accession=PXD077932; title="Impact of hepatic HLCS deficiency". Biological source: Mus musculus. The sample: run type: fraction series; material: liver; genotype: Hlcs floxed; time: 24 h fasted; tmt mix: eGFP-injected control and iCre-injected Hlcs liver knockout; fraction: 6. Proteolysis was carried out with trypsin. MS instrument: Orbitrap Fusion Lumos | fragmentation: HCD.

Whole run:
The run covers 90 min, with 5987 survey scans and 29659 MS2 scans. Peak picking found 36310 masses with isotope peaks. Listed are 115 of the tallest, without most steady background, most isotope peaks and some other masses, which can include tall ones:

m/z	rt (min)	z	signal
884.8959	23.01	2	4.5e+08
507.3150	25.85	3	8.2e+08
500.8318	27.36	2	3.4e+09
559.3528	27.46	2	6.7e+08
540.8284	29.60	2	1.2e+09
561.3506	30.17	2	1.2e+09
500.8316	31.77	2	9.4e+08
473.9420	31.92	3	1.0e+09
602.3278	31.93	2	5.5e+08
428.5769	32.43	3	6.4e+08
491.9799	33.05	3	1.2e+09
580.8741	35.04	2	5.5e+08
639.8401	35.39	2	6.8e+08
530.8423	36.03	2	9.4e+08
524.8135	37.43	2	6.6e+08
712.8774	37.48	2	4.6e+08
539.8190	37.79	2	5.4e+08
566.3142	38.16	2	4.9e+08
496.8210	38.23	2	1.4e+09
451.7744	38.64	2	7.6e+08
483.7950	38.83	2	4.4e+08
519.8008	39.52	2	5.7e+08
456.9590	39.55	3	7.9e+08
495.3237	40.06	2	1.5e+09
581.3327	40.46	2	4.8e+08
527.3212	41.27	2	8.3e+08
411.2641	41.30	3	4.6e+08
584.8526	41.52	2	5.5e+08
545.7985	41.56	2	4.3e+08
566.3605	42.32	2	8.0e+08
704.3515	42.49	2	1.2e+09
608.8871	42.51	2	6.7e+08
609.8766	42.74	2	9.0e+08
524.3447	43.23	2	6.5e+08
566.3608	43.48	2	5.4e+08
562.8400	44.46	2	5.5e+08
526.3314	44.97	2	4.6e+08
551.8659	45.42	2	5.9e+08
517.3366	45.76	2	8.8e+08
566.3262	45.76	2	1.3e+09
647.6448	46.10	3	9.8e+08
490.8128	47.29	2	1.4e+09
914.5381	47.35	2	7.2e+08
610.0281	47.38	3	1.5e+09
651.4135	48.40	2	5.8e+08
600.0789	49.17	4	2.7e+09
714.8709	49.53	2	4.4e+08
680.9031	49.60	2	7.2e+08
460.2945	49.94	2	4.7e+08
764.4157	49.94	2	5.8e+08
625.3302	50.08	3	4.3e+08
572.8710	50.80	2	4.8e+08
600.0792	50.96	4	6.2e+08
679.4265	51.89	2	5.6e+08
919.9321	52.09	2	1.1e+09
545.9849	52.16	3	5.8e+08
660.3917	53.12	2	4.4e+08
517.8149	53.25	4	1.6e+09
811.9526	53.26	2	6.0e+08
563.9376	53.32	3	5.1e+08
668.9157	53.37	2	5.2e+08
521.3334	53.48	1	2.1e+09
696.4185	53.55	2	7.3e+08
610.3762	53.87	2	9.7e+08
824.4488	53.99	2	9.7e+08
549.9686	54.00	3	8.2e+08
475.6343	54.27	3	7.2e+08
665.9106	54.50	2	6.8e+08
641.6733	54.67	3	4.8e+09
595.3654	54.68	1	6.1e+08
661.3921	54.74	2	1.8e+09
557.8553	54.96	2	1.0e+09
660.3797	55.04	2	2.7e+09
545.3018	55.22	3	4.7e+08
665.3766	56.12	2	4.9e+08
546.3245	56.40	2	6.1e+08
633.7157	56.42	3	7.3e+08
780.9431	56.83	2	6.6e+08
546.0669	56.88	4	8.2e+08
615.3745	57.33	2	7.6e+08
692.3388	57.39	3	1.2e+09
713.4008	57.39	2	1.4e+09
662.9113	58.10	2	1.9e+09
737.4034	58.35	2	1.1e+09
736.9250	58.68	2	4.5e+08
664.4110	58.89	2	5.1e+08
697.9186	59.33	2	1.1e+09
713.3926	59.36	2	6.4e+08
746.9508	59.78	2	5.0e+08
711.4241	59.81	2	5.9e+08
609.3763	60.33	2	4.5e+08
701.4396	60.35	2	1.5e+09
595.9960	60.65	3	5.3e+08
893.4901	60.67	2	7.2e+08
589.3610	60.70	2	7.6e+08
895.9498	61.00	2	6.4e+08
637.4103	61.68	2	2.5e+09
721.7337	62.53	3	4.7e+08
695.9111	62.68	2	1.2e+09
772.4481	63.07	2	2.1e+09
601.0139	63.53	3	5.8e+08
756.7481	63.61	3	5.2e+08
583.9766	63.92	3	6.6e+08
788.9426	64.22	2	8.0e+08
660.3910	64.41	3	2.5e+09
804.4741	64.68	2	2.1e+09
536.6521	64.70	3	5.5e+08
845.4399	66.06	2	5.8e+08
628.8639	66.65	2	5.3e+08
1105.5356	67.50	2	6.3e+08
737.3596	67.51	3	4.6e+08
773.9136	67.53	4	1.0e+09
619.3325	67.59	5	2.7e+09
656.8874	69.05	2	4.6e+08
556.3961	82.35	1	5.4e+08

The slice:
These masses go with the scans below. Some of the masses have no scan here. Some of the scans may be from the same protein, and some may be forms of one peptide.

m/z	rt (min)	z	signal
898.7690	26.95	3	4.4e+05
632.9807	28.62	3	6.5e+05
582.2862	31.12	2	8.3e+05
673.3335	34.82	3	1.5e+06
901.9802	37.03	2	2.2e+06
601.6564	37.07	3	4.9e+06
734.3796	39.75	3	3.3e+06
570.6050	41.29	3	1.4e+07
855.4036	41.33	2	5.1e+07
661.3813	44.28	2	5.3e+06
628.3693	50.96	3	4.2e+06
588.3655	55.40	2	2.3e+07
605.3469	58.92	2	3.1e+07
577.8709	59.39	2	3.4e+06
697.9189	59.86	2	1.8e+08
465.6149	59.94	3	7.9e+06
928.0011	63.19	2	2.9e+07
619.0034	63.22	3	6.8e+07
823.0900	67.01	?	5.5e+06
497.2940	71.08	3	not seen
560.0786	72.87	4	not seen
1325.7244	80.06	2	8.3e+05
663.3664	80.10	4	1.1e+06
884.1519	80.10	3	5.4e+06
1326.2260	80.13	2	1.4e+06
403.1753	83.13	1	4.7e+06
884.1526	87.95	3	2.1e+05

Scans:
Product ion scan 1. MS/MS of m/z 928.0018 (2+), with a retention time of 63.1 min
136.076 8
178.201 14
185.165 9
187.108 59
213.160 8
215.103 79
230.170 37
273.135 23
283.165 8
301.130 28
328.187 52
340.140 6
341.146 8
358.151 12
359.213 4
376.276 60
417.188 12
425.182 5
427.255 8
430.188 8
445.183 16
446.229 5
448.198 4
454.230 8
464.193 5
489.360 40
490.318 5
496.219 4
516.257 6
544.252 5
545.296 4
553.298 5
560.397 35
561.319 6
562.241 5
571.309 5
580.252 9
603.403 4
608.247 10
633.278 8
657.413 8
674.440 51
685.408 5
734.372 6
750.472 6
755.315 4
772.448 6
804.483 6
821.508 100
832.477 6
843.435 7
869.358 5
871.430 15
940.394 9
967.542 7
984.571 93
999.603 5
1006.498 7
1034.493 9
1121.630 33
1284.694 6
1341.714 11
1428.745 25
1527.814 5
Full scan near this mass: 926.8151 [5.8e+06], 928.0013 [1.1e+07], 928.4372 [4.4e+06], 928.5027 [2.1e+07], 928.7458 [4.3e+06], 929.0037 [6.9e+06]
Identified fragments:
376.276 y(1) +K(tmt)
489.360 y(2) +L
560.397 y(3) +A
674.440 y(4) +N
821.508 y(5) +F
984.571 y(6) +Y
1121.630 y(7) +H
561.319 y(7)²⁺
1284.694 y(8) +Y
1341.714 y(9) +G
1428.745 y(10) +S
1527.814 y(11) +V
215.103 b(2) +DV
328.187 b(3) +L
427.255 b(4) +V
571.309 b(6) +SG
734.372 b(7) +Y
871.430 b(8) +H
1034.493 b(9) +Y
657.413 y(4)-NH3
804.483 y(5)-NH3
967.542 y(6)-NH3
553.298 b(6)-H2O
187.108 a(2)
843.435 a(8)
1006.498 a(9)
185.165 internal-VL-CO
213.160 internal-VL
273.135 internal-YH-CO
301.130 internal-YH
358.151 internal-GYH
425.182 internal-YFN
445.183 internal-SGYH
448.198 internal-HYF
464.193 internal-YHY
496.219 internal-YFNA
562.241 internal-HYFN
136.076 Imm-Y
230.170 tag ion
Call: DVLVSGYHYFNALK(tmt) (0.99)

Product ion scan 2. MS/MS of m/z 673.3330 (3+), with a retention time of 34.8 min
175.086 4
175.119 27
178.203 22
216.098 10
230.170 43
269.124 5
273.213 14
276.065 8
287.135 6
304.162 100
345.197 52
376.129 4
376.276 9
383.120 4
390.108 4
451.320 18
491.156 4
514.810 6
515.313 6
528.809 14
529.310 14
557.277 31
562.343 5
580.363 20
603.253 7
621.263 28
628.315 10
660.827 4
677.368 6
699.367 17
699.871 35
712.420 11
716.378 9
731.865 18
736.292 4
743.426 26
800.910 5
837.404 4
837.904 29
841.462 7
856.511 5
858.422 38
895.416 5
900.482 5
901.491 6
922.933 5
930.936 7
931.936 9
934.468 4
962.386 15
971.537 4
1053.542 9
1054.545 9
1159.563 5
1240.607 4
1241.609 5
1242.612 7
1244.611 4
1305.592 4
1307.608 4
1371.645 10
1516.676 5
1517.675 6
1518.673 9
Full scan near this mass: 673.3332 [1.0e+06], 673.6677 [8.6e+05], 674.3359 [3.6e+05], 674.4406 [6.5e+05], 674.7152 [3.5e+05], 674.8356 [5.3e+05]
Identified fragments:
175.119 y(1) +R
304.162 y(2) +E
621.263 y(4) +W(ox)D
736.292 y(5) +D
962.386 y(7) +PE
837.404 y(12)²⁺
345.197 b(1) +(tmt)-D
557.277 b(3) +PD
628.315 b(4) +A
528.809 b(6)²⁺ +AK(tmt)
699.367 b(9)²⁺ +PED
287.135 y(2)-NH3
603.253 y(4)-H2O
712.420 internal-PDAAK(tmt)
230.170 tag ion
529.310 b(6)²⁺+i
Call: (tmt)-DPDAAK(tmt)PEDW(ox)DER (0.75); alternatively other (0.25)

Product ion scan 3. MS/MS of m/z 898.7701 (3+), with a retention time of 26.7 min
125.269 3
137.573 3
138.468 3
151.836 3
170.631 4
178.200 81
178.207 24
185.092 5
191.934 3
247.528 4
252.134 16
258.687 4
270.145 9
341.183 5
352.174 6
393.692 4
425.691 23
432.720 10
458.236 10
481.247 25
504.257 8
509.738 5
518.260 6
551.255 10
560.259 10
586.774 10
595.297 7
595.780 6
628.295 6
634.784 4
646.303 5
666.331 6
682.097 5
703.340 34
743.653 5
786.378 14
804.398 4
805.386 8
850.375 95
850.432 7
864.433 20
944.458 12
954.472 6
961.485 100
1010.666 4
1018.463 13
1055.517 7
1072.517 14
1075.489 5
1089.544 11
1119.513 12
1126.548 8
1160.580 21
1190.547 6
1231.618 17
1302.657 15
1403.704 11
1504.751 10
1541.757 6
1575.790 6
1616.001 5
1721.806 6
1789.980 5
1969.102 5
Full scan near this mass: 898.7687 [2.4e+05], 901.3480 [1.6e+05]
Identified fragments:
458.236 y(4)
595.297 y(5) +H
666.331 y(6) +A
864.433 y(8) +PT
432.720 y(8)²⁺
961.485 y(9) +P
481.247 y(9)²⁺
1089.544 y(10) +Q
1160.580 y(11) +A
1231.618 y(12) +A
1302.657 y(13) +A
1403.704 y(14) +T
1504.751 y(15) +T
1575.790 y(16) +A
518.260 b(2) +(tmt)-QC(cam)
703.340 b(4) +GQ
850.375 b(5) +M(ox)
1018.463 b(7) +PA
1119.513 b(8) +T
1190.547 b(9) +A
944.458 y(9)-NH3
1072.517 y(10)-NH3
786.378 b(5)-CH4SO
954.472 b(7)-CH4SO
1055.517 b(8)-CH4SO
1126.548 b(9)-CH4SO
1541.757 b(14)-CH4SO
252.134 internal-PAT-H2O
270.145 internal-PAT
341.183 internal-PATA
504.257 internal-PPTAH
Call: (tmt)-QC(cam)GQM(ox)PATATTAAAQPPTAHGPER (0.99)

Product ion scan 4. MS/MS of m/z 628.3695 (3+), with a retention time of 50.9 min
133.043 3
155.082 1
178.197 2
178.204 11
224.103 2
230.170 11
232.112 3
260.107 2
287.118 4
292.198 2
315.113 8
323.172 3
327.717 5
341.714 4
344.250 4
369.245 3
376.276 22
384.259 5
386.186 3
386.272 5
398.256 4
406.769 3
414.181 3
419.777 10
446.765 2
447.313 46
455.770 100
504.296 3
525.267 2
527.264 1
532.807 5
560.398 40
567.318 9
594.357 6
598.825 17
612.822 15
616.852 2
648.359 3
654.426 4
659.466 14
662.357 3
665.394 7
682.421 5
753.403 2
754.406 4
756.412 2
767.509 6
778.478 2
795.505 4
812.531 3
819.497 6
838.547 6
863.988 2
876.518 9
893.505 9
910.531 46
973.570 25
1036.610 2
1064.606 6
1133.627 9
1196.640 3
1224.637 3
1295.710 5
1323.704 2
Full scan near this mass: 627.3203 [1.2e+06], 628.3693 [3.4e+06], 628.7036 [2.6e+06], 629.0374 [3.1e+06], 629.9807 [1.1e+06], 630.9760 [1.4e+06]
Identified fragments:
376.276 y(1) +K(tmt)
447.313 y(2) +A
560.398 y(3) +I
659.466 y(4) +V
819.497 y(5) +C(cam)
876.518 y(6) +G
973.570 y(7) +P
386.272 b(1) +(tmt)-R
682.421 b(5)
341.714 b(5)²⁺
795.505 b(6) +L
398.256 b(6)²⁺
910.531 b(7) +D
455.770 b(7)²⁺
504.296 b(8)²⁺ +P
1064.606 b(9) +G
532.807 b(9)²⁺
1224.637 b(10) +C(cam)
612.822 b(10)²⁺
1323.704 b(11) +V
662.357 b(11)²⁺
594.357 b(4)-NH3
665.394 b(5)-NH3
778.478 b(6)-NH3
893.505 b(7)-NH3
446.765 b(7)-H2O²⁺
654.426 a(5)
767.509 a(6)
1036.610 a(9)
1196.640 a(10)
1295.710 a(11)
155.082 internal-PG
232.112 internal-C(cam)V-CO
260.107 internal-C(cam)V
315.113 internal-PGC(cam)
414.181 internal-PGC(cam)V
525.267 internal-PGAALD
527.264 internal-PGC(cam)VI
133.043 Imm-C(cam)
230.170 tag ion
Call: (tmt)-RPGAALDPGC(cam)VIAK(tmt) (0.99)

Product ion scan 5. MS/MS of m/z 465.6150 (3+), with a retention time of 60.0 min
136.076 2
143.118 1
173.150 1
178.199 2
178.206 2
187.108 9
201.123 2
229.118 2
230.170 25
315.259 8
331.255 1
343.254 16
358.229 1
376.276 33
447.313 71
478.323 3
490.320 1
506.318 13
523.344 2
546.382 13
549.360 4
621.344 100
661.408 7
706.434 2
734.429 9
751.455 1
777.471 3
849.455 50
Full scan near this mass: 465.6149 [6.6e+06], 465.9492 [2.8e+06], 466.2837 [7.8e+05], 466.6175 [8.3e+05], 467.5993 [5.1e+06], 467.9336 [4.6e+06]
Identified fragments:
376.276 y(1) +K(tmt)
447.313 y(2) +A
546.382 y(3) +V
661.408 y(4) +D
343.254 b(1) +(tmt)-L
506.318 b(2) +Y
621.344 b(3) +D
734.429 b(4) +I
849.455 b(5) +D
315.259 a(1)
478.323 a(2)
706.434 a(4)
201.123 internal-DI-CO
229.118 internal-DI
136.076 Imm-Y
230.170 tag ion
Call: (tmt)-LYDIDVAK(tmt) (0.99)

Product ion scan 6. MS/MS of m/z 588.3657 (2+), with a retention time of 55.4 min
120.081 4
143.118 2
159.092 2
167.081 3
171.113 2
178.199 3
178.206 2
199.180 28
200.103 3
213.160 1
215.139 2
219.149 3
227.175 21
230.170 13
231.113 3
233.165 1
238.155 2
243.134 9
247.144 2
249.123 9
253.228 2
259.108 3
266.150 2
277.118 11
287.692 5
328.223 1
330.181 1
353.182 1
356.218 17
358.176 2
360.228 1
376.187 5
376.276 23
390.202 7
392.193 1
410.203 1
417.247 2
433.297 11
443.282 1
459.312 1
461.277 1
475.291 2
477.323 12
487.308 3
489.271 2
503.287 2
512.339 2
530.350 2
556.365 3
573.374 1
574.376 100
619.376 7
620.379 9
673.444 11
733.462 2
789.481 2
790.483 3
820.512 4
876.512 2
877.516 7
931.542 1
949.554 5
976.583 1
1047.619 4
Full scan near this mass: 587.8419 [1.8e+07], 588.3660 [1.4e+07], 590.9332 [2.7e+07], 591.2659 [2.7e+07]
Identified fragments:
376.276 y(1) +K(tmt)
477.323 y(2) +T
574.376 y(3) +P
673.444 y(4) +V
820.512 y(5) +F
949.554 y(6) +E
227.175 b(2) +II
356.218 b(3) +E
503.287 b(4) +F
459.312 y(2)-H2O
556.365 y(3)-H2O
931.542 y(6)-H2O
199.180 a(2)
328.223 a(3)
475.291 a(4)
215.139 internal-IE-CO
219.149 internal-FV-CO
243.134 internal-IE
247.144 internal-FV
249.123 internal-EF-CO
259.108 internal-EF-H2O
277.118 internal-EF
358.176 internal-EFV-H2O
376.187 internal-EFV
390.202 internal-IEF
489.271 internal-IEFV
120.081 Imm-F
230.170 tag ion
Call: IIEFVPTK(tmt) (0.99)

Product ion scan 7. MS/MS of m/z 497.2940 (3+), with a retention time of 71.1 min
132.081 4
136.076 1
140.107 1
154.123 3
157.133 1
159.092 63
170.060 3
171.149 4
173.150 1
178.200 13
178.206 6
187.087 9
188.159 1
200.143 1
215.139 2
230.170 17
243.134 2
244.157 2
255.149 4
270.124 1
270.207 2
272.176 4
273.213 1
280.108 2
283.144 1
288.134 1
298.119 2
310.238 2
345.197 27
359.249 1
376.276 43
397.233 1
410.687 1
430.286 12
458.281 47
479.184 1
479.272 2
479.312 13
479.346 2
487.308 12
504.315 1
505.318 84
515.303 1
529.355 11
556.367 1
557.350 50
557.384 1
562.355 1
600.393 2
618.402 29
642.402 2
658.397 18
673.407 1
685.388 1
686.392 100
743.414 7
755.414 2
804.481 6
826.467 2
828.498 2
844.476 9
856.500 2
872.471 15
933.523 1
Identified fragments:
376.276 y(1) +K(tmt)
505.318 y(2) +E
618.402 y(3) +L
804.481 y(4) +W
933.523 y(5) +E
345.197 b(1) +(tmt)-D
458.281 b(2) +L
557.350 b(3) +V
686.392 b(4) +E
872.471 b(5) +W
359.249 y(1)-NH3
487.308 y(2)-H2O
244.157 y(2)-H2O²⁺
600.393 y(3)-H2O
430.286 a(2)
529.355 a(3)
658.397 a(4)
844.476 a(5)
215.139 internal-LE-CO
243.134 internal-LE
159.092 Imm-W
230.170 tag ion
Call: (tmt)-DLVEWLEK(tmt) (0.99)

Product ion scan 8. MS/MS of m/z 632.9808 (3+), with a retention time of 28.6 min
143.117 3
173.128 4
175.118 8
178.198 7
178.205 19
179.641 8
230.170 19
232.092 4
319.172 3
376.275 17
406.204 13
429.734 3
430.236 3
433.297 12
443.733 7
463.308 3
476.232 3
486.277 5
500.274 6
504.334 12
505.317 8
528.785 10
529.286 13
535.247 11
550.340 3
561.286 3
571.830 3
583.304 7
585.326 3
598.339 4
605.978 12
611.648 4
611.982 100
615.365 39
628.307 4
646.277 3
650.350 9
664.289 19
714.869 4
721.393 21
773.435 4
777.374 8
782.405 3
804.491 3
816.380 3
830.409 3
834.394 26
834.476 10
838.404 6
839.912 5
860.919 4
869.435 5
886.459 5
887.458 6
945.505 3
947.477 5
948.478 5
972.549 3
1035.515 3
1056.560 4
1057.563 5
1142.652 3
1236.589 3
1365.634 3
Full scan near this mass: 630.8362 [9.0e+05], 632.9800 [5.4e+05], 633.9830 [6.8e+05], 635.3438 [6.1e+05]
Identified fragments:
175.118 y(1) +R
319.172 y(3) +GS
406.204 y(4) +S
535.247 y(5) +E
664.289 y(6) +E
777.374 y(7) +L
834.394 y(8) +G
947.477 y(9) +L
646.277 y(6)-H2O
816.380 y(8)-H2O
886.459 b(7)-CH4SO
1056.560 b(9)-CH4SO
611.648 parent-CH4SO³⁺
230.170 tag ion
948.478 y(9)+i
1057.563 b(9)-CH4SO+i
Call: (tmt)-RM(ox)EGSGSLGLEESGSR (0.99)

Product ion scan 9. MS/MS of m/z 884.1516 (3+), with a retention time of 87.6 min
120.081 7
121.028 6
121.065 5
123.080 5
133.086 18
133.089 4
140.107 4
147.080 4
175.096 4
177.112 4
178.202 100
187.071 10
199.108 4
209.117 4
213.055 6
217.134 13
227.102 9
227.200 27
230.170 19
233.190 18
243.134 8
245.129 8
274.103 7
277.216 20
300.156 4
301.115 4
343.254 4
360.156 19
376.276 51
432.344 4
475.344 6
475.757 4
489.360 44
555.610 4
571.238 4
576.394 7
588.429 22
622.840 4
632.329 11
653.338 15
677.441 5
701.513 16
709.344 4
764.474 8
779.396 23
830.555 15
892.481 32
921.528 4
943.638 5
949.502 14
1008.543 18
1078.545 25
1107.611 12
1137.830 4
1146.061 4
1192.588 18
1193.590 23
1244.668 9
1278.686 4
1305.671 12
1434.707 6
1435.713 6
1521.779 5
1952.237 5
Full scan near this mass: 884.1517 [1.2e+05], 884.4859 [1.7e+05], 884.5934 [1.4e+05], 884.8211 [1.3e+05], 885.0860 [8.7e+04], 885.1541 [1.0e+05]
Identified fragments:
376.276 y(1) +K(tmt)
489.360 y(2) +L
588.429 y(3) +V
701.513 y(4) +L
830.555 y(5) +E
943.638 y(6) +L
343.254 b(1) +(tmt)-I
632.329 b(3) +C(cam)E
779.396 b(4) +F
892.481 b(5) +L
949.502 b(6) +G
1078.545 b(7) +E
1192.588 b(8) +N
1305.671 b(9) +L
1434.707 b(10) +E
274.103 internal-ESG
300.156 internal-LGE
301.115 internal-GEN
120.081 Imm-F
230.170 tag ion
1193.590 b(8)+i
1435.713 b(10)+i
Call: (tmt)-IC(cam)EFLGENLESGELELVLK(tmt) (0.99)

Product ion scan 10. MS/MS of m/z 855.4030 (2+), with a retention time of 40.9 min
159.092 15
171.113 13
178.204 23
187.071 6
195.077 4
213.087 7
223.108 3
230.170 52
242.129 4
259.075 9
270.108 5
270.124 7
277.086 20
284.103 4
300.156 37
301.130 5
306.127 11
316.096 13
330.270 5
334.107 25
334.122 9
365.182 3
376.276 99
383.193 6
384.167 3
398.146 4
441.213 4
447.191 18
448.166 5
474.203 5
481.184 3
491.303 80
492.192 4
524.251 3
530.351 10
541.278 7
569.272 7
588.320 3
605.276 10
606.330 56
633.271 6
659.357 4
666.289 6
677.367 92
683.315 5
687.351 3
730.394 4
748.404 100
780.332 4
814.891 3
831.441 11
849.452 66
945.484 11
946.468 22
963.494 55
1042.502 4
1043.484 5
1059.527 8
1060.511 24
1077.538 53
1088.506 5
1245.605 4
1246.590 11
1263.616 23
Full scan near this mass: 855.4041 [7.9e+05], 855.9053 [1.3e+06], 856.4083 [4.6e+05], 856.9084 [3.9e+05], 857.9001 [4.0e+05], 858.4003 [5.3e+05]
Identified fragments:
376.276 y(1) +K(tmt)
491.303 y(2) +D
606.330 y(3) +D
677.367 y(4) +A
748.404 y(5) +A
849.452 y(6) +T
963.494 y(7) +N
1077.538 y(8) +N
1263.616 y(9) +W
171.113 b(2) +LG
300.156 b(3) +E
447.191 b(4) +M(ox)
633.271 b(5) +W
588.320 y(3)-H2O
659.357 y(4)-H2O
730.394 y(5)-H2O
831.441 y(6)-H2O
945.484 y(7)-H2O
946.468 y(7)-NH3
1059.527 y(8)-H2O
1060.511 y(8)-NH3
1245.605 y(9)-H2O
1246.590 y(9)-NH3
383.193 b(4)-CH4SO
569.272 b(5)-CH4SO
683.315 b(6)-CH4SO
605.276 a(5)
187.071 internal-GE
259.075 internal-EM(ox)-H2O
277.086 internal-EM(ox)
301.130 internal-WN
306.127 internal-M(ox)W-CO
316.096 internal-GEM(ox)-H2O
334.107 internal-GEM(ox)
334.122 internal-M(ox)W
448.166 internal-M(ox)WN
159.092 Imm-W
230.170 tag ion
Call: LGEM(ox)WNNTAADDK(tmt) (0.99)

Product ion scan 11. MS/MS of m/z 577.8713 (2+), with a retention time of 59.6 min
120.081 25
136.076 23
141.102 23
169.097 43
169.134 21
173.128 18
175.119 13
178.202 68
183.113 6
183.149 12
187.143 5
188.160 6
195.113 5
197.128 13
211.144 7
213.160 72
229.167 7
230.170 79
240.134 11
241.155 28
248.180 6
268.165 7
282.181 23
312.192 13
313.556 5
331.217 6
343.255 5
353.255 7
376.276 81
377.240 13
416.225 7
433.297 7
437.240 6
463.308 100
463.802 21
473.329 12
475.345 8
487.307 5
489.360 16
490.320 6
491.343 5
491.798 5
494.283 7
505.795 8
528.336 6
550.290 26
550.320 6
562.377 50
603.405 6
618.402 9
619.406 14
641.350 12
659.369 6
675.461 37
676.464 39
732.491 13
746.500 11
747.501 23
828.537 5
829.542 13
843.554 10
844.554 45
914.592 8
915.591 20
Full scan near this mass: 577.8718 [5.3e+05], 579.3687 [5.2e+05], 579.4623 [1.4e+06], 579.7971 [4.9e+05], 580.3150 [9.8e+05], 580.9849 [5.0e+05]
Identified fragments: -
Call: unknown

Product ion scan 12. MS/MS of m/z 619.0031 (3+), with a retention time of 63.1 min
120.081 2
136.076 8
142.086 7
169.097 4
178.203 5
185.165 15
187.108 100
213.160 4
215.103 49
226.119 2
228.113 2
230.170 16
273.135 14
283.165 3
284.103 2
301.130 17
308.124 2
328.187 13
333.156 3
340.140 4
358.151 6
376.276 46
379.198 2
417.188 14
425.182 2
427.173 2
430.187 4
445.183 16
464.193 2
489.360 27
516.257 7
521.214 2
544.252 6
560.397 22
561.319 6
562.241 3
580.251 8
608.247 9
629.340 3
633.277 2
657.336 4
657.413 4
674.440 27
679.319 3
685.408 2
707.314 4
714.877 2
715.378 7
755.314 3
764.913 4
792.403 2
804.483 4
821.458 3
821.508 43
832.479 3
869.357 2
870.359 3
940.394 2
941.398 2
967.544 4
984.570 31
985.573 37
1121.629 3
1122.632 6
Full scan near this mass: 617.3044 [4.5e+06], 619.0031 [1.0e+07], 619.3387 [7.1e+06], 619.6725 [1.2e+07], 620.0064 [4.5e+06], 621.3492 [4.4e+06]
Same neutral mass as scan 1, in a different charge state and at about the same time. Shared peaks include scan 1's y(1), y(2), y(3), y(4), y(5), y(6), y(7) and y(7)²⁺.
Identified fragments:
376.276 y(1) +K(tmt)
489.360 y(2) +L
560.397 y(3) +A
674.440 y(4) +N
821.508 y(5) +F
984.570 y(6) +Y
1121.629 y(7) +H
561.319 y(7)²⁺
714.877 y(10)²⁺ +SGY
215.103 b(2) +DV
328.187 b(3) +L
657.413 y(4)-NH3
804.483 y(5)-NH3
967.544 y(6)-NH3
187.108 a(2)
185.165 internal-VL-CO
213.160 internal-VL
273.135 internal-YH-CO
301.130 internal-YH
308.124 internal-SGY
333.156 internal-FNA
358.151 internal-GYH
425.182 internal-YFN
445.183 internal-SGYH
464.193 internal-YHY
521.214 internal-GYHY
562.241 internal-HYFN
120.081 Imm-F
136.076 Imm-Y
230.170 tag ion
985.573 y(6)+i
Call: DVLVSGYHYFNALK(tmt) (0.99)

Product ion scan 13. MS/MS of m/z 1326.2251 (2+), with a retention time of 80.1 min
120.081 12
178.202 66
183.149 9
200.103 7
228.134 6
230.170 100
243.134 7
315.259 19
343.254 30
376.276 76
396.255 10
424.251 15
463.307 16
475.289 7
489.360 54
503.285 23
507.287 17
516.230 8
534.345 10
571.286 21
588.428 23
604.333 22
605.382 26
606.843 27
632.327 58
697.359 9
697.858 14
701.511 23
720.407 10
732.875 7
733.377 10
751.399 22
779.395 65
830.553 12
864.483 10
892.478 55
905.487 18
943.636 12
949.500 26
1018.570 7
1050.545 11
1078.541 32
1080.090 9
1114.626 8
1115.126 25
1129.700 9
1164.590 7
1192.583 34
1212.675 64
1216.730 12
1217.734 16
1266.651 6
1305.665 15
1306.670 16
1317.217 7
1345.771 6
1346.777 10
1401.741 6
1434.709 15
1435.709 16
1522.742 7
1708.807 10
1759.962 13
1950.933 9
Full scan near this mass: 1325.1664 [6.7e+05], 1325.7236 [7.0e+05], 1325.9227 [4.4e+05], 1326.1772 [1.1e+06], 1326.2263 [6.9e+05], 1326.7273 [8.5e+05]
Identified fragments:
376.276 y(1) +K(tmt)
489.360 y(2) +L
588.428 y(3) +V
701.511 y(4) +L
830.553 y(5) +E
943.636 y(6) +L
1129.700 y(8) +GE
1216.730 y(9) +S
1345.771 y(10) +E
343.254 b(1) +(tmt)-I
503.285 b(2) +C(cam)
632.327 b(3) +E
779.395 b(4) +F
892.478 b(5) +L
949.500 b(6) +G
1078.541 b(7) +E
1192.583 b(8) +N
1305.665 b(9) +L
1434.709 b(10) +E
315.259 a(1)
475.289 a(2)
604.333 a(3)
751.399 a(4)
864.483 a(5)
1050.545 a(7)
1164.590 a(8)
1317.217 parent-NH3²⁺
228.134 internal-NL
243.134 internal-LE
120.081 Imm-F
230.170 tag ion
1217.734 y(9)+i
1306.670 b(9)+i
1346.777 y(10)+i
1435.709 b(10)+i
Call: (tmt)-IC(cam)EFLGENLESGELELVLK(tmt) via the M+1 peak (0.99)

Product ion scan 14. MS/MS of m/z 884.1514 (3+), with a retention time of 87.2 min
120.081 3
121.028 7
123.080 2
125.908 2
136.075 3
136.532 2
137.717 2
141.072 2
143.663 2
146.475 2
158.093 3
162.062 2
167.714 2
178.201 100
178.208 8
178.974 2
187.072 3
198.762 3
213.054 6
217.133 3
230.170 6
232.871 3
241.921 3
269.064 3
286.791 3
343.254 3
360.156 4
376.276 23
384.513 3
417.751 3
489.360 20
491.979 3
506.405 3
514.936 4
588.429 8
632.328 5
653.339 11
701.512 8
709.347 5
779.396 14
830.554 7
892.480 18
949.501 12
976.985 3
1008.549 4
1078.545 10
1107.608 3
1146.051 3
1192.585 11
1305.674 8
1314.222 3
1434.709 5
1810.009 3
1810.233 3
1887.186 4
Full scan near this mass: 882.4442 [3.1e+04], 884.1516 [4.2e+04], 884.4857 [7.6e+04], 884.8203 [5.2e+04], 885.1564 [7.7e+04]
Same precursor as scan 9 and at about the same time. Recurring here: scan 9's b(8), b(9), b(10), y(1), y(2), y(3), y(4) and y(5).
Identified fragments:
376.276 y(1) +K(tmt)
489.360 y(2) +L
588.429 y(3) +V
701.512 y(4) +L
830.554 y(5) +E
343.254 b(1) +(tmt)-I
632.328 b(3) +C(cam)E
779.396 b(4) +F
892.480 b(5) +L
949.501 b(6) +G
1078.545 b(7) +E
1192.585 b(8) +N
1305.674 b(9) +L
1434.709 b(10) +E
120.081 Imm-F
230.170 tag ion
Call: (tmt)-IC(cam)EFLGENLESGELELVLK(tmt) (0.99)

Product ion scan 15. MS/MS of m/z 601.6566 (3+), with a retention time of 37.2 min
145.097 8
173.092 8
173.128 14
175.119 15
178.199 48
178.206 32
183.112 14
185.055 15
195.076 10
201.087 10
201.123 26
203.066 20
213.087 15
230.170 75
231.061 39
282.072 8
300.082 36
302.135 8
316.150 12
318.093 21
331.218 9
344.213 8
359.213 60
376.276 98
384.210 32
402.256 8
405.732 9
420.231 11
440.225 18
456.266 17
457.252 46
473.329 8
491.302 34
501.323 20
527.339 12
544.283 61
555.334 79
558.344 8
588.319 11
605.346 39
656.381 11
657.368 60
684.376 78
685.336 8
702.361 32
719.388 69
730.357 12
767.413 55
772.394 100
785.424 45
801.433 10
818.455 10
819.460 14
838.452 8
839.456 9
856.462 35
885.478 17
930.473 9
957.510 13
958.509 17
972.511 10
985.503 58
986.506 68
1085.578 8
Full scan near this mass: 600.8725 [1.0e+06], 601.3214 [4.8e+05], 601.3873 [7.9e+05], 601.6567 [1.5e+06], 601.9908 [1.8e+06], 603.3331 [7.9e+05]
Identified fragments:
376.276 y(1) +K(tmt)
491.302 y(2) +D
605.346 y(3) +N
719.388 y(4) +N
818.455 y(5) +V
359.213 b(1) +(tmt)-E
456.266 b(2) +P
555.334 b(3) +V
684.376 b(4) +E
785.424 b(5) +T
856.462 b(6) +A
985.503 b(7) +E
588.319 y(3)-NH3
702.361 y(4)-NH3
801.433 y(5)-NH3
930.473 y(6)-NH3
767.413 b(5)-H2O
838.452 b(6)-H2O
331.218 a(1)
527.339 a(3)
656.381 a(4)
957.510 a(7)
145.097 internal-TA-CO
173.092 internal-TA
201.087 internal-AE
302.135 internal-ETA
230.170 tag ion
986.506 b(7)+i
Call: (tmt)-EPVETAEVNNDK(tmt) (0.99)

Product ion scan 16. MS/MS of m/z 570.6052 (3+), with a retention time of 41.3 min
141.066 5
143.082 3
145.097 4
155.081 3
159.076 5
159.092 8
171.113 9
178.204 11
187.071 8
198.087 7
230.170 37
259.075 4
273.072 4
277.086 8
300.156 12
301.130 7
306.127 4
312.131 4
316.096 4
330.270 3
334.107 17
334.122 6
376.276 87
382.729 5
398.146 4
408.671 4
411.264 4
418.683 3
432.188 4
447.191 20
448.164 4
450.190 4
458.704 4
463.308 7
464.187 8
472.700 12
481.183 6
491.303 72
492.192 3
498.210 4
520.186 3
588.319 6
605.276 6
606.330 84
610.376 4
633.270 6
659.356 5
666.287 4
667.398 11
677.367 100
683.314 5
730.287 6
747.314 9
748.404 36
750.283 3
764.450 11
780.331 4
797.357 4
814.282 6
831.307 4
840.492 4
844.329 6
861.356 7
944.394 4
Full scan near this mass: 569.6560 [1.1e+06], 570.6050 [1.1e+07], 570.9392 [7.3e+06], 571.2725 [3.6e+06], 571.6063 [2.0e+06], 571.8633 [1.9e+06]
The same neutral mass as scan 10, in a different charge state and at about the same time. The peaks in common include that scan's b(3), b(4), b(5), y(1), y(2), y(3), y(4) and y(5).
Identified fragments:
376.276 y(1) +K(tmt)
491.303 y(2) +D
606.330 y(3) +D
677.367 y(4) +A
748.404 y(5) +A
171.113 b(2) +LG
300.156 b(3) +E
447.191 b(4) +M(ox)
633.270 b(5) +W
747.314 b(6) +N
861.356 b(7) +N
588.319 y(3)-H2O
659.356 y(4)-H2O
683.314 b(6)-CH4SO
730.287 b(6)-NH3
797.357 b(7)-CH4SO
844.329 b(7)-NH3
944.394 b(8)-H2O
605.276 a(5)
143.082 internal-AA
159.076 internal-GE-CO
187.071 internal-GE
259.075 internal-EM(ox)-H2O
277.086 internal-EM(ox)
301.130 internal-WN
306.127 internal-M(ox)W-CO
316.096 internal-GEM(ox)-H2O
334.107 internal-GEM(ox)
334.122 internal-M(ox)W
448.164 internal-M(ox)WN
520.186 internal-GEM(ox)W
159.092 Imm-W
230.170 tag ion
Call: LGEM(ox)WNNTAADDK(tmt) (0.99)

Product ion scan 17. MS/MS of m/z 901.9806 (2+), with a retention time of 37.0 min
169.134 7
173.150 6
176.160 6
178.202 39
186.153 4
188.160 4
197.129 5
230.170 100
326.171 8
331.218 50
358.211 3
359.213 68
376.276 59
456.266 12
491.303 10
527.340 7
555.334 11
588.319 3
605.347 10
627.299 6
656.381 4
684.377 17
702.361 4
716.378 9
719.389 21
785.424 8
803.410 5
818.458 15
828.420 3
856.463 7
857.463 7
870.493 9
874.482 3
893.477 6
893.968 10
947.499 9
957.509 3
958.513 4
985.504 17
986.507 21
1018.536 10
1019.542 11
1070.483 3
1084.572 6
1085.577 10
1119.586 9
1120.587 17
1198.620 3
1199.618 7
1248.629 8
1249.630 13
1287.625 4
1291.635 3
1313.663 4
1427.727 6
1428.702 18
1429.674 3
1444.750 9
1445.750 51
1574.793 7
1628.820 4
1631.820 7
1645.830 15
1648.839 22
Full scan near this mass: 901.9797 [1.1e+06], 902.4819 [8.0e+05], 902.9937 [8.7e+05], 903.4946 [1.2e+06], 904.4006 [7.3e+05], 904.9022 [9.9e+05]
Same neutral mass as scan 15, in a different charge state and at about the same time. The peaks in common include scan 15's b(5), b(6), b(7), y(1), y(2), y(3), y(4) and y(5).
Identified fragments:
376.276 y(1) +K(tmt)
491.303 y(2) +D
605.347 y(3) +N
719.389 y(4) +N
818.458 y(5) +V
947.499 y(6) +E
1018.536 y(7) +A
1119.586 y(8) +T
1248.629 y(9) +E
1444.750 y(11) +PV
359.213 b(1) +(tmt)-E
456.266 b(2) +P
555.334 b(3) +V
684.377 b(4) +E
785.424 b(5) +T
856.463 b(6) +A
985.504 b(7) +E
1084.572 b(8) +V
1198.620 b(9) +N
588.319 y(3)-NH3
702.361 y(4)-NH3
1427.727 y(11)-NH3
331.218 a(1)
527.340 a(3)
656.381 a(4)
957.509 a(7)
169.134 internal-PV-CO
197.129 internal-PV
326.171 internal-PVE
627.299 internal-PVETAE
230.170 tag ion
857.463 b(6)+i
986.507 b(7)+i
1019.542 y(7)+i
Call: (tmt)-EPVETAEVNNDK(tmt) (0.99)

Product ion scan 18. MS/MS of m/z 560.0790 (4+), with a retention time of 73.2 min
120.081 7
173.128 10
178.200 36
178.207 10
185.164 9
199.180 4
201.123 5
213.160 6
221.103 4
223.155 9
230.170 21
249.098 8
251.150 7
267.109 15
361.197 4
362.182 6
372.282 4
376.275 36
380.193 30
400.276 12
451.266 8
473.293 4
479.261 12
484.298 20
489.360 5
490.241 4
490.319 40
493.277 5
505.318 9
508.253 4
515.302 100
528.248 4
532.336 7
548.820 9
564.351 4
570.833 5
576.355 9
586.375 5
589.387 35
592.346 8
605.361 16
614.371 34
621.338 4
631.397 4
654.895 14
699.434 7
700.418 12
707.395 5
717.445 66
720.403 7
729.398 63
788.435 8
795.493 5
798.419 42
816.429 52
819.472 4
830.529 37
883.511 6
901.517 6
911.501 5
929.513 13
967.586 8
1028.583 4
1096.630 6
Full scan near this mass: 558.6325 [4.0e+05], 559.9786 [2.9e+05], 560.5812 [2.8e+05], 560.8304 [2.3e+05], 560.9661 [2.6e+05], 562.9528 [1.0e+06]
Identified fragments:
376.275 y(1) +K(tmt)
490.319 y(2) +N
589.387 y(3) +V
717.445 y(4) +Q
830.529 y(5) +I
967.586 y(6) +H
484.298 y(6)²⁺
1096.630 y(7) +E
548.820 y(7)²⁺
605.361 y(8)²⁺ +I
654.895 y(9)²⁺ +V
400.276 b(2) +(tmt)-GL
515.302 b(3) +D
614.371 b(4) +V
729.398 b(5) +D
816.429 b(6) +S
929.513 b(7) +L
1028.583 b(8) +V
473.293 y(2)-NH3
699.434 y(4)-H2O
700.418 y(4)-NH3
798.419 b(6)-H2O
911.501 b(7)-H2O
372.282 a(2)
586.375 a(4)
788.435 a(6)
901.517 a(7)
173.128 internal-SL-CO
185.164 internal-LV-CO
201.123 internal-SL
213.160 internal-LV
223.155 internal-HI-CO
249.098 internal-EH-H2O
251.150 internal-HI
267.109 internal-EH
362.182 internal-IEH-H2O
380.193 internal-IEH
479.261 internal-VIEH
493.277 internal-IEHI
508.253 internal-EHIQ
230.170 tag ion
Call: (tmt)-GLDVDSLVIEHIQVNK(tmt) (0.99)

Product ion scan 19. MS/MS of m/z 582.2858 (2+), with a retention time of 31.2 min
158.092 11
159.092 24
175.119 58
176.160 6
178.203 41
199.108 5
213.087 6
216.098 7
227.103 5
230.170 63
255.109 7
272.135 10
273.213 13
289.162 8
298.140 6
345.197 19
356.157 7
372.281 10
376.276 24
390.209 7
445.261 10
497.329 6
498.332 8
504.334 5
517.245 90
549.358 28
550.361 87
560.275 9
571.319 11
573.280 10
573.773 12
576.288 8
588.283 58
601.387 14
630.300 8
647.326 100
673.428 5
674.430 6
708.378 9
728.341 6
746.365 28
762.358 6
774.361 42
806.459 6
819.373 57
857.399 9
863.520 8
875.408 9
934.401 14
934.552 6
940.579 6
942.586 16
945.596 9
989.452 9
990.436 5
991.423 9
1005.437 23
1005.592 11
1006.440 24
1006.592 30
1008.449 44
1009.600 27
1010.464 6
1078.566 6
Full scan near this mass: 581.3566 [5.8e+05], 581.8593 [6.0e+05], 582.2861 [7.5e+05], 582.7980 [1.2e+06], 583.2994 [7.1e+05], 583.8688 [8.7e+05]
Identified fragments:
175.119 y(1) +R
289.162 y(2) +N
390.209 y(3) +T
576.288 y(4) +W
647.326 y(5) +A
762.358 y(6) +D
819.373 y(7) +G
345.197 b(1) +(tmt)-D
517.245 b(3) +GD
588.283 b(4) +A
774.361 b(5) +W
875.408 b(6) +T
989.452 b(7) +N
158.092 y(1)-NH3
272.135 y(2)-NH3
630.300 y(5)-NH3
857.399 b(6)-H2O
746.365 a(5)
573.280 parent-H2O²⁺
573.773 parent-NH3²⁺
216.098 internal-TN
159.092 Imm-W
230.170 tag ion
Call: (tmt)-DGDAWTNR (0.99)

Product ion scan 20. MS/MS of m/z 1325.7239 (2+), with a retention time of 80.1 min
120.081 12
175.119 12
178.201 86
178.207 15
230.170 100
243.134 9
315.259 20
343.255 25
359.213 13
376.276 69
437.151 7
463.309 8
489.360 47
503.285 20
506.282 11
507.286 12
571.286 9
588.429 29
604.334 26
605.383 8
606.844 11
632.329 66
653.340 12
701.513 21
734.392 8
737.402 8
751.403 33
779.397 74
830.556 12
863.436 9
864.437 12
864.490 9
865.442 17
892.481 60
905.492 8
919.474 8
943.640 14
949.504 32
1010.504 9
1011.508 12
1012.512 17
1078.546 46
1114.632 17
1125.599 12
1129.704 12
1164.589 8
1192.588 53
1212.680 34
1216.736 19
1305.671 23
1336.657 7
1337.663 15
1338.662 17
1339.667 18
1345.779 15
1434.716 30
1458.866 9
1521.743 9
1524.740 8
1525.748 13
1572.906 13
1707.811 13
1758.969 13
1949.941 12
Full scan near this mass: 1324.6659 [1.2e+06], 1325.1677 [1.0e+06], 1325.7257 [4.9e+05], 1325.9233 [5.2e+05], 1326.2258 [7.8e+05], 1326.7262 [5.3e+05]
Same neutral mass as scan 9, at another charge, but 8 min earlier. Recurring here: scan 9's b(9), b(10), y(1), y(2), y(3), y(4), y(5) and y(6).
Identified fragments:
376.276 y(1) +K(tmt)
489.360 y(2) +L
588.429 y(3) +V
701.513 y(4) +L
830.556 y(5) +E
943.640 y(6) +L
1129.704 y(8) +GE
1216.736 y(9) +S
1345.779 y(10) +E
1458.866 y(11) +L
1572.906 y(12) +N
1758.969 y(14) +GE
343.255 b(1) +(tmt)-I
503.285 b(2) +C(cam)
632.329 b(3) +E
779.397 b(4) +F
892.481 b(5) +L
949.504 b(6) +G
1078.546 b(7) +E
1192.588 b(8) +N
1305.671 b(9) +L
1434.716 b(10) +E
1521.743 b(11) +S
1707.811 b(13) +GE
1949.941 b(15) +LE
315.259 a(1)
604.334 a(3)
751.403 a(4)
864.490 a(5)
1164.589 a(8)
243.134 internal-LE
437.151 internal-C(cam)EF
120.081 Imm-F
230.170 tag ion
Call: (tmt)-IC(cam)EFLGENLESGELELVLK(tmt) (0.99)

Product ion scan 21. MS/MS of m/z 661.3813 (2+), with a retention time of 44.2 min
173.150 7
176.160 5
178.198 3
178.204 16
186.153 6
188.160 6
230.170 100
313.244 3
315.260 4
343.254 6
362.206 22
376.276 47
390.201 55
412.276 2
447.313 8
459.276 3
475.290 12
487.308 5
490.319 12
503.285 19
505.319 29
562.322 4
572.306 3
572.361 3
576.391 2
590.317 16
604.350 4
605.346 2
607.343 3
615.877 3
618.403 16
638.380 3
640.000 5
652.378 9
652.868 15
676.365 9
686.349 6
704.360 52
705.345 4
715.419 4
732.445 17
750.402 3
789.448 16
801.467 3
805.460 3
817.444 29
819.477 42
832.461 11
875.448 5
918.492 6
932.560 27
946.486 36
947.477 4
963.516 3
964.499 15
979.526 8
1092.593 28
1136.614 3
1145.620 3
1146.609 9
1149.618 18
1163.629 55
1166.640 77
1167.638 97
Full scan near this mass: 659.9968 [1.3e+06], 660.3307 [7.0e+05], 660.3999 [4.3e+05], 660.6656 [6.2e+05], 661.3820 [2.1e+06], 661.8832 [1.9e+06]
Identified fragments:
376.276 y(1) +K(tmt)
505.319 y(2) +E
618.403 y(3) +I
732.445 y(4) +N
819.477 y(5) +S
932.560 y(6) +L
390.201 b(1) +(tmt)-C(cam)
503.285 b(2) +L
590.317 b(3) +S
704.360 b(4) +N
817.444 b(5) +I
946.486 b(6) +E
487.308 y(2)-H2O
715.419 y(4)-NH3
801.467 y(5)-H2O
572.306 b(3)-H2O
686.349 b(4)-H2O
362.206 a(1)
475.290 a(2)
562.322 a(3)
676.365 a(4)
789.448 a(5)
918.492 a(6)
652.378 parent-H2O²⁺
652.868 parent-NH3²⁺
230.170 tag ion
Call: (tmt)-C(cam)LSNIEK(tmt) (0.99)

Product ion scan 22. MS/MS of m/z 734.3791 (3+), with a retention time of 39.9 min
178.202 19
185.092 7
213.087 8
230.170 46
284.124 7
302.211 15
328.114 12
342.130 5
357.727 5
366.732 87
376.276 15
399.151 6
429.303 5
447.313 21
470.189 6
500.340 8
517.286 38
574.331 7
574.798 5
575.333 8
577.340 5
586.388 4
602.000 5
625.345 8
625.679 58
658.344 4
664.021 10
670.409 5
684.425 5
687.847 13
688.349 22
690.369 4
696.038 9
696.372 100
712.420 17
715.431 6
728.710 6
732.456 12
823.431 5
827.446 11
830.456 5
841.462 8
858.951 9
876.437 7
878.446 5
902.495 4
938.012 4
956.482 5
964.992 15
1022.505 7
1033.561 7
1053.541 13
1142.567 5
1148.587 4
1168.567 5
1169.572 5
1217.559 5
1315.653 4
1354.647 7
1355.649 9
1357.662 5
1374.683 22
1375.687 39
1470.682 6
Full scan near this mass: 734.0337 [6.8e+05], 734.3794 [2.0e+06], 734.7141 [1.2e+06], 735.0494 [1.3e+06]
Identified fragments:
376.276 y(1) +K(tmt)
447.313 y(2) +A
302.211 y(3)²⁺ +R
732.456 y(4) +E
366.732 y(4)²⁺
1033.561 y(6) +WD
517.286 y(6)²⁺
1148.587 y(7) +D
574.798 y(7)²⁺
1374.683 y(9) +PE
687.847 y(9)²⁺
625.345 y(12)³⁺ +AAK(tmt)
696.038 y(14)³⁺ +PD
213.087 b(2) +DP
328.114 b(3) +D
399.151 b(4) +A
470.189 b(5) +A
827.446 b(6) +K(tmt)
1053.541 b(8) +PE
1168.567 b(9) +D
1354.647 b(10) +W
429.303 y(2)-H2O
586.388 y(3)-NH3
715.431 y(4)-NH3
357.727 y(4)-H2O²⁺
830.456 y(5)-NH3
1357.662 y(9)-NH3
185.092 a(2)
728.710 parent-NH3³⁺
284.124 internal-PDA
342.130 internal-PED
500.340 internal-AAK(tmt)
712.420 internal-PDAAK(tmt)
230.170 tag ion
688.349 y(9)²⁺+i
1169.572 b(9)+i
1355.649 b(10)+i
Call: DPDAAK(tmt)PEDWDERAK(tmt) (0.99)

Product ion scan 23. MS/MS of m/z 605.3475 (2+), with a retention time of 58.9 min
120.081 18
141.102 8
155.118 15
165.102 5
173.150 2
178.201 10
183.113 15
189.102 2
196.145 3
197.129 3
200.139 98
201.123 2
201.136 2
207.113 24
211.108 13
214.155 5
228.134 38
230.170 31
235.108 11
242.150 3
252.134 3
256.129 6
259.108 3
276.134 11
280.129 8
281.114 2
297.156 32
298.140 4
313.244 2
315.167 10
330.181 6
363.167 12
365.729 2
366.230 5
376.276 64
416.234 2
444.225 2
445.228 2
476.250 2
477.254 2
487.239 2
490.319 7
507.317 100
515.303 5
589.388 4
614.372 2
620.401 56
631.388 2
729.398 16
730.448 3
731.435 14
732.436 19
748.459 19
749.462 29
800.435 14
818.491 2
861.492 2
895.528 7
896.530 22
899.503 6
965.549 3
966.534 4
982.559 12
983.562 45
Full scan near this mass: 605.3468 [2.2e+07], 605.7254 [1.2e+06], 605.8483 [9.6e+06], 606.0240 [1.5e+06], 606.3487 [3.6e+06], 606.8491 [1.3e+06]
Identified fragments:
376.276 y(1) +K(tmt)
507.317 y(2) +M
620.401 y(3) +I
748.459 y(4) +Q
895.528 y(5) +F
982.559 y(6) +S
228.134 b(2) +NI
315.167 b(3) +S
730.448 y(4)-H2O
731.435 y(4)-NH3
211.108 b(2)-NH3
297.156 b(3)-H2O
298.140 b(3)-NH3
444.225 b(4)-H2O
200.139 a(2)
183.113 internal-IS-H2O
201.123 internal-IS
207.113 internal-SF-CO
214.155 internal-QI-CO
235.108 internal-SF
242.150 internal-QI
276.134 internal-FQ
363.167 internal-SFQ
476.250 internal-ISFQ
120.081 Imm-F
230.170 tag ion
Call: NISFQIMK(tmt) (0.99)

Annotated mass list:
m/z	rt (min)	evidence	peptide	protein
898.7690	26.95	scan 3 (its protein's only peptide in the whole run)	(tmt)-QC(cam)GQM(ox)PATATTAAAQPPTAHGPER	Bag3 (rests on one peptide)
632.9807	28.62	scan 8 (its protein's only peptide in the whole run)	(tmt)-RM(ox)EGSGSLGLEESGSR	Ppp1r8 (rests on one peptide)
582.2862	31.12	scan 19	(tmt)-DGDAWTNR	Calr
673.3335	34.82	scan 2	(tmt)-DPDAAK(tmt)PEDW(ox)DER (uncertain)	Calr, if the peptide is right
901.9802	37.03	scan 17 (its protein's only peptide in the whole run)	(tmt)-EPVETAEVNNDK(tmt)	Ciapin1 (rests on one peptide)
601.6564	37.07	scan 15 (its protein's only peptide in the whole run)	(tmt)-EPVETAEVNNDK(tmt)	Ciapin1 (rests on one peptide)
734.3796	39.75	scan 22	DPDAAK(tmt)PEDWDERAK(tmt)	Calr
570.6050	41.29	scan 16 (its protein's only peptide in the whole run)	LGEM(ox)WNNTAADDK(tmt)	Hmgb1 (rests on one peptide)
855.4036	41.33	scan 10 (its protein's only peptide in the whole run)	LGEM(ox)WNNTAADDK(tmt)	Hmgb1 (rests on one peptide)
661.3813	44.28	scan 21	(tmt)-C(cam)LSNIEK(tmt)	Sult2a8
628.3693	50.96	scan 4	(tmt)-RPGAALDPGC(cam)VIAK(tmt)	Acaca
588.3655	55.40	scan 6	IIEFVPTK(tmt)	Acaca
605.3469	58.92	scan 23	NISFQIMK(tmt)	Sult2a8
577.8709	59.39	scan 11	unlabelled	-
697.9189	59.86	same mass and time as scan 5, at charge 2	(tmt)-LYDIDVAK(tmt)	Rpl23a
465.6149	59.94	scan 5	(tmt)-LYDIDVAK(tmt)	Rpl23a
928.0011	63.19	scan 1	DVLVSGYHYFNALK(tmt)	Sult2a8
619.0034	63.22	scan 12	DVLVSGYHYFNALK(tmt)	Sult2a8
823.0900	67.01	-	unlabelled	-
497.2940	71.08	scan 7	(tmt)-DLVEWLEK(tmt)	Acaca
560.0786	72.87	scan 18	(tmt)-GLDVDSLVIEHIQVNK(tmt)	Rpl17
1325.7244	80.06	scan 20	(tmt)-IC(cam)EFLGENLESGELELVLK(tmt)	Sult2a8
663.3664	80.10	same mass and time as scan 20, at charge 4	(tmt)-IC(cam)EFLGENLESGELELVLK(tmt)	Sult2a8
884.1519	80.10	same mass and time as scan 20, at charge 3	(tmt)-IC(cam)EFLGENLESGELELVLK(tmt)	Sult2a8
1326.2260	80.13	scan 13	(tmt)-IC(cam)EFLGENLESGELELVLK(tmt) via the M+1 peak	Sult2a8
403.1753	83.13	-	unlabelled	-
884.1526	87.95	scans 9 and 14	(tmt)-IC(cam)EFLGENLESGELELVLK(tmt)	Sult2a8

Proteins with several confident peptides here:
- Scans 1, 9, 12, 13, 14, 20, 21 and 23: 4 peptides of Sulfotransferase 2A8 (Sult2a8, Q8BGL3). These scans cover residues 125-138, 198-224 and 232-238 of its 282 residues.
- Scans 4, 6 and 7: 3 peptides of Acetyl-CoA carboxylase 1 (Acaca, Q5SWU9). These scans cover residues 803-816, 1921-1928 and 2268-2275 of its 2345 residues.
- Scans 19 and 22: 2 peptides of Calreticulin (Calr, P14211). These scans cover residues 29-36 and 210-224 of its 416 residues. Scan 2 may belong here too.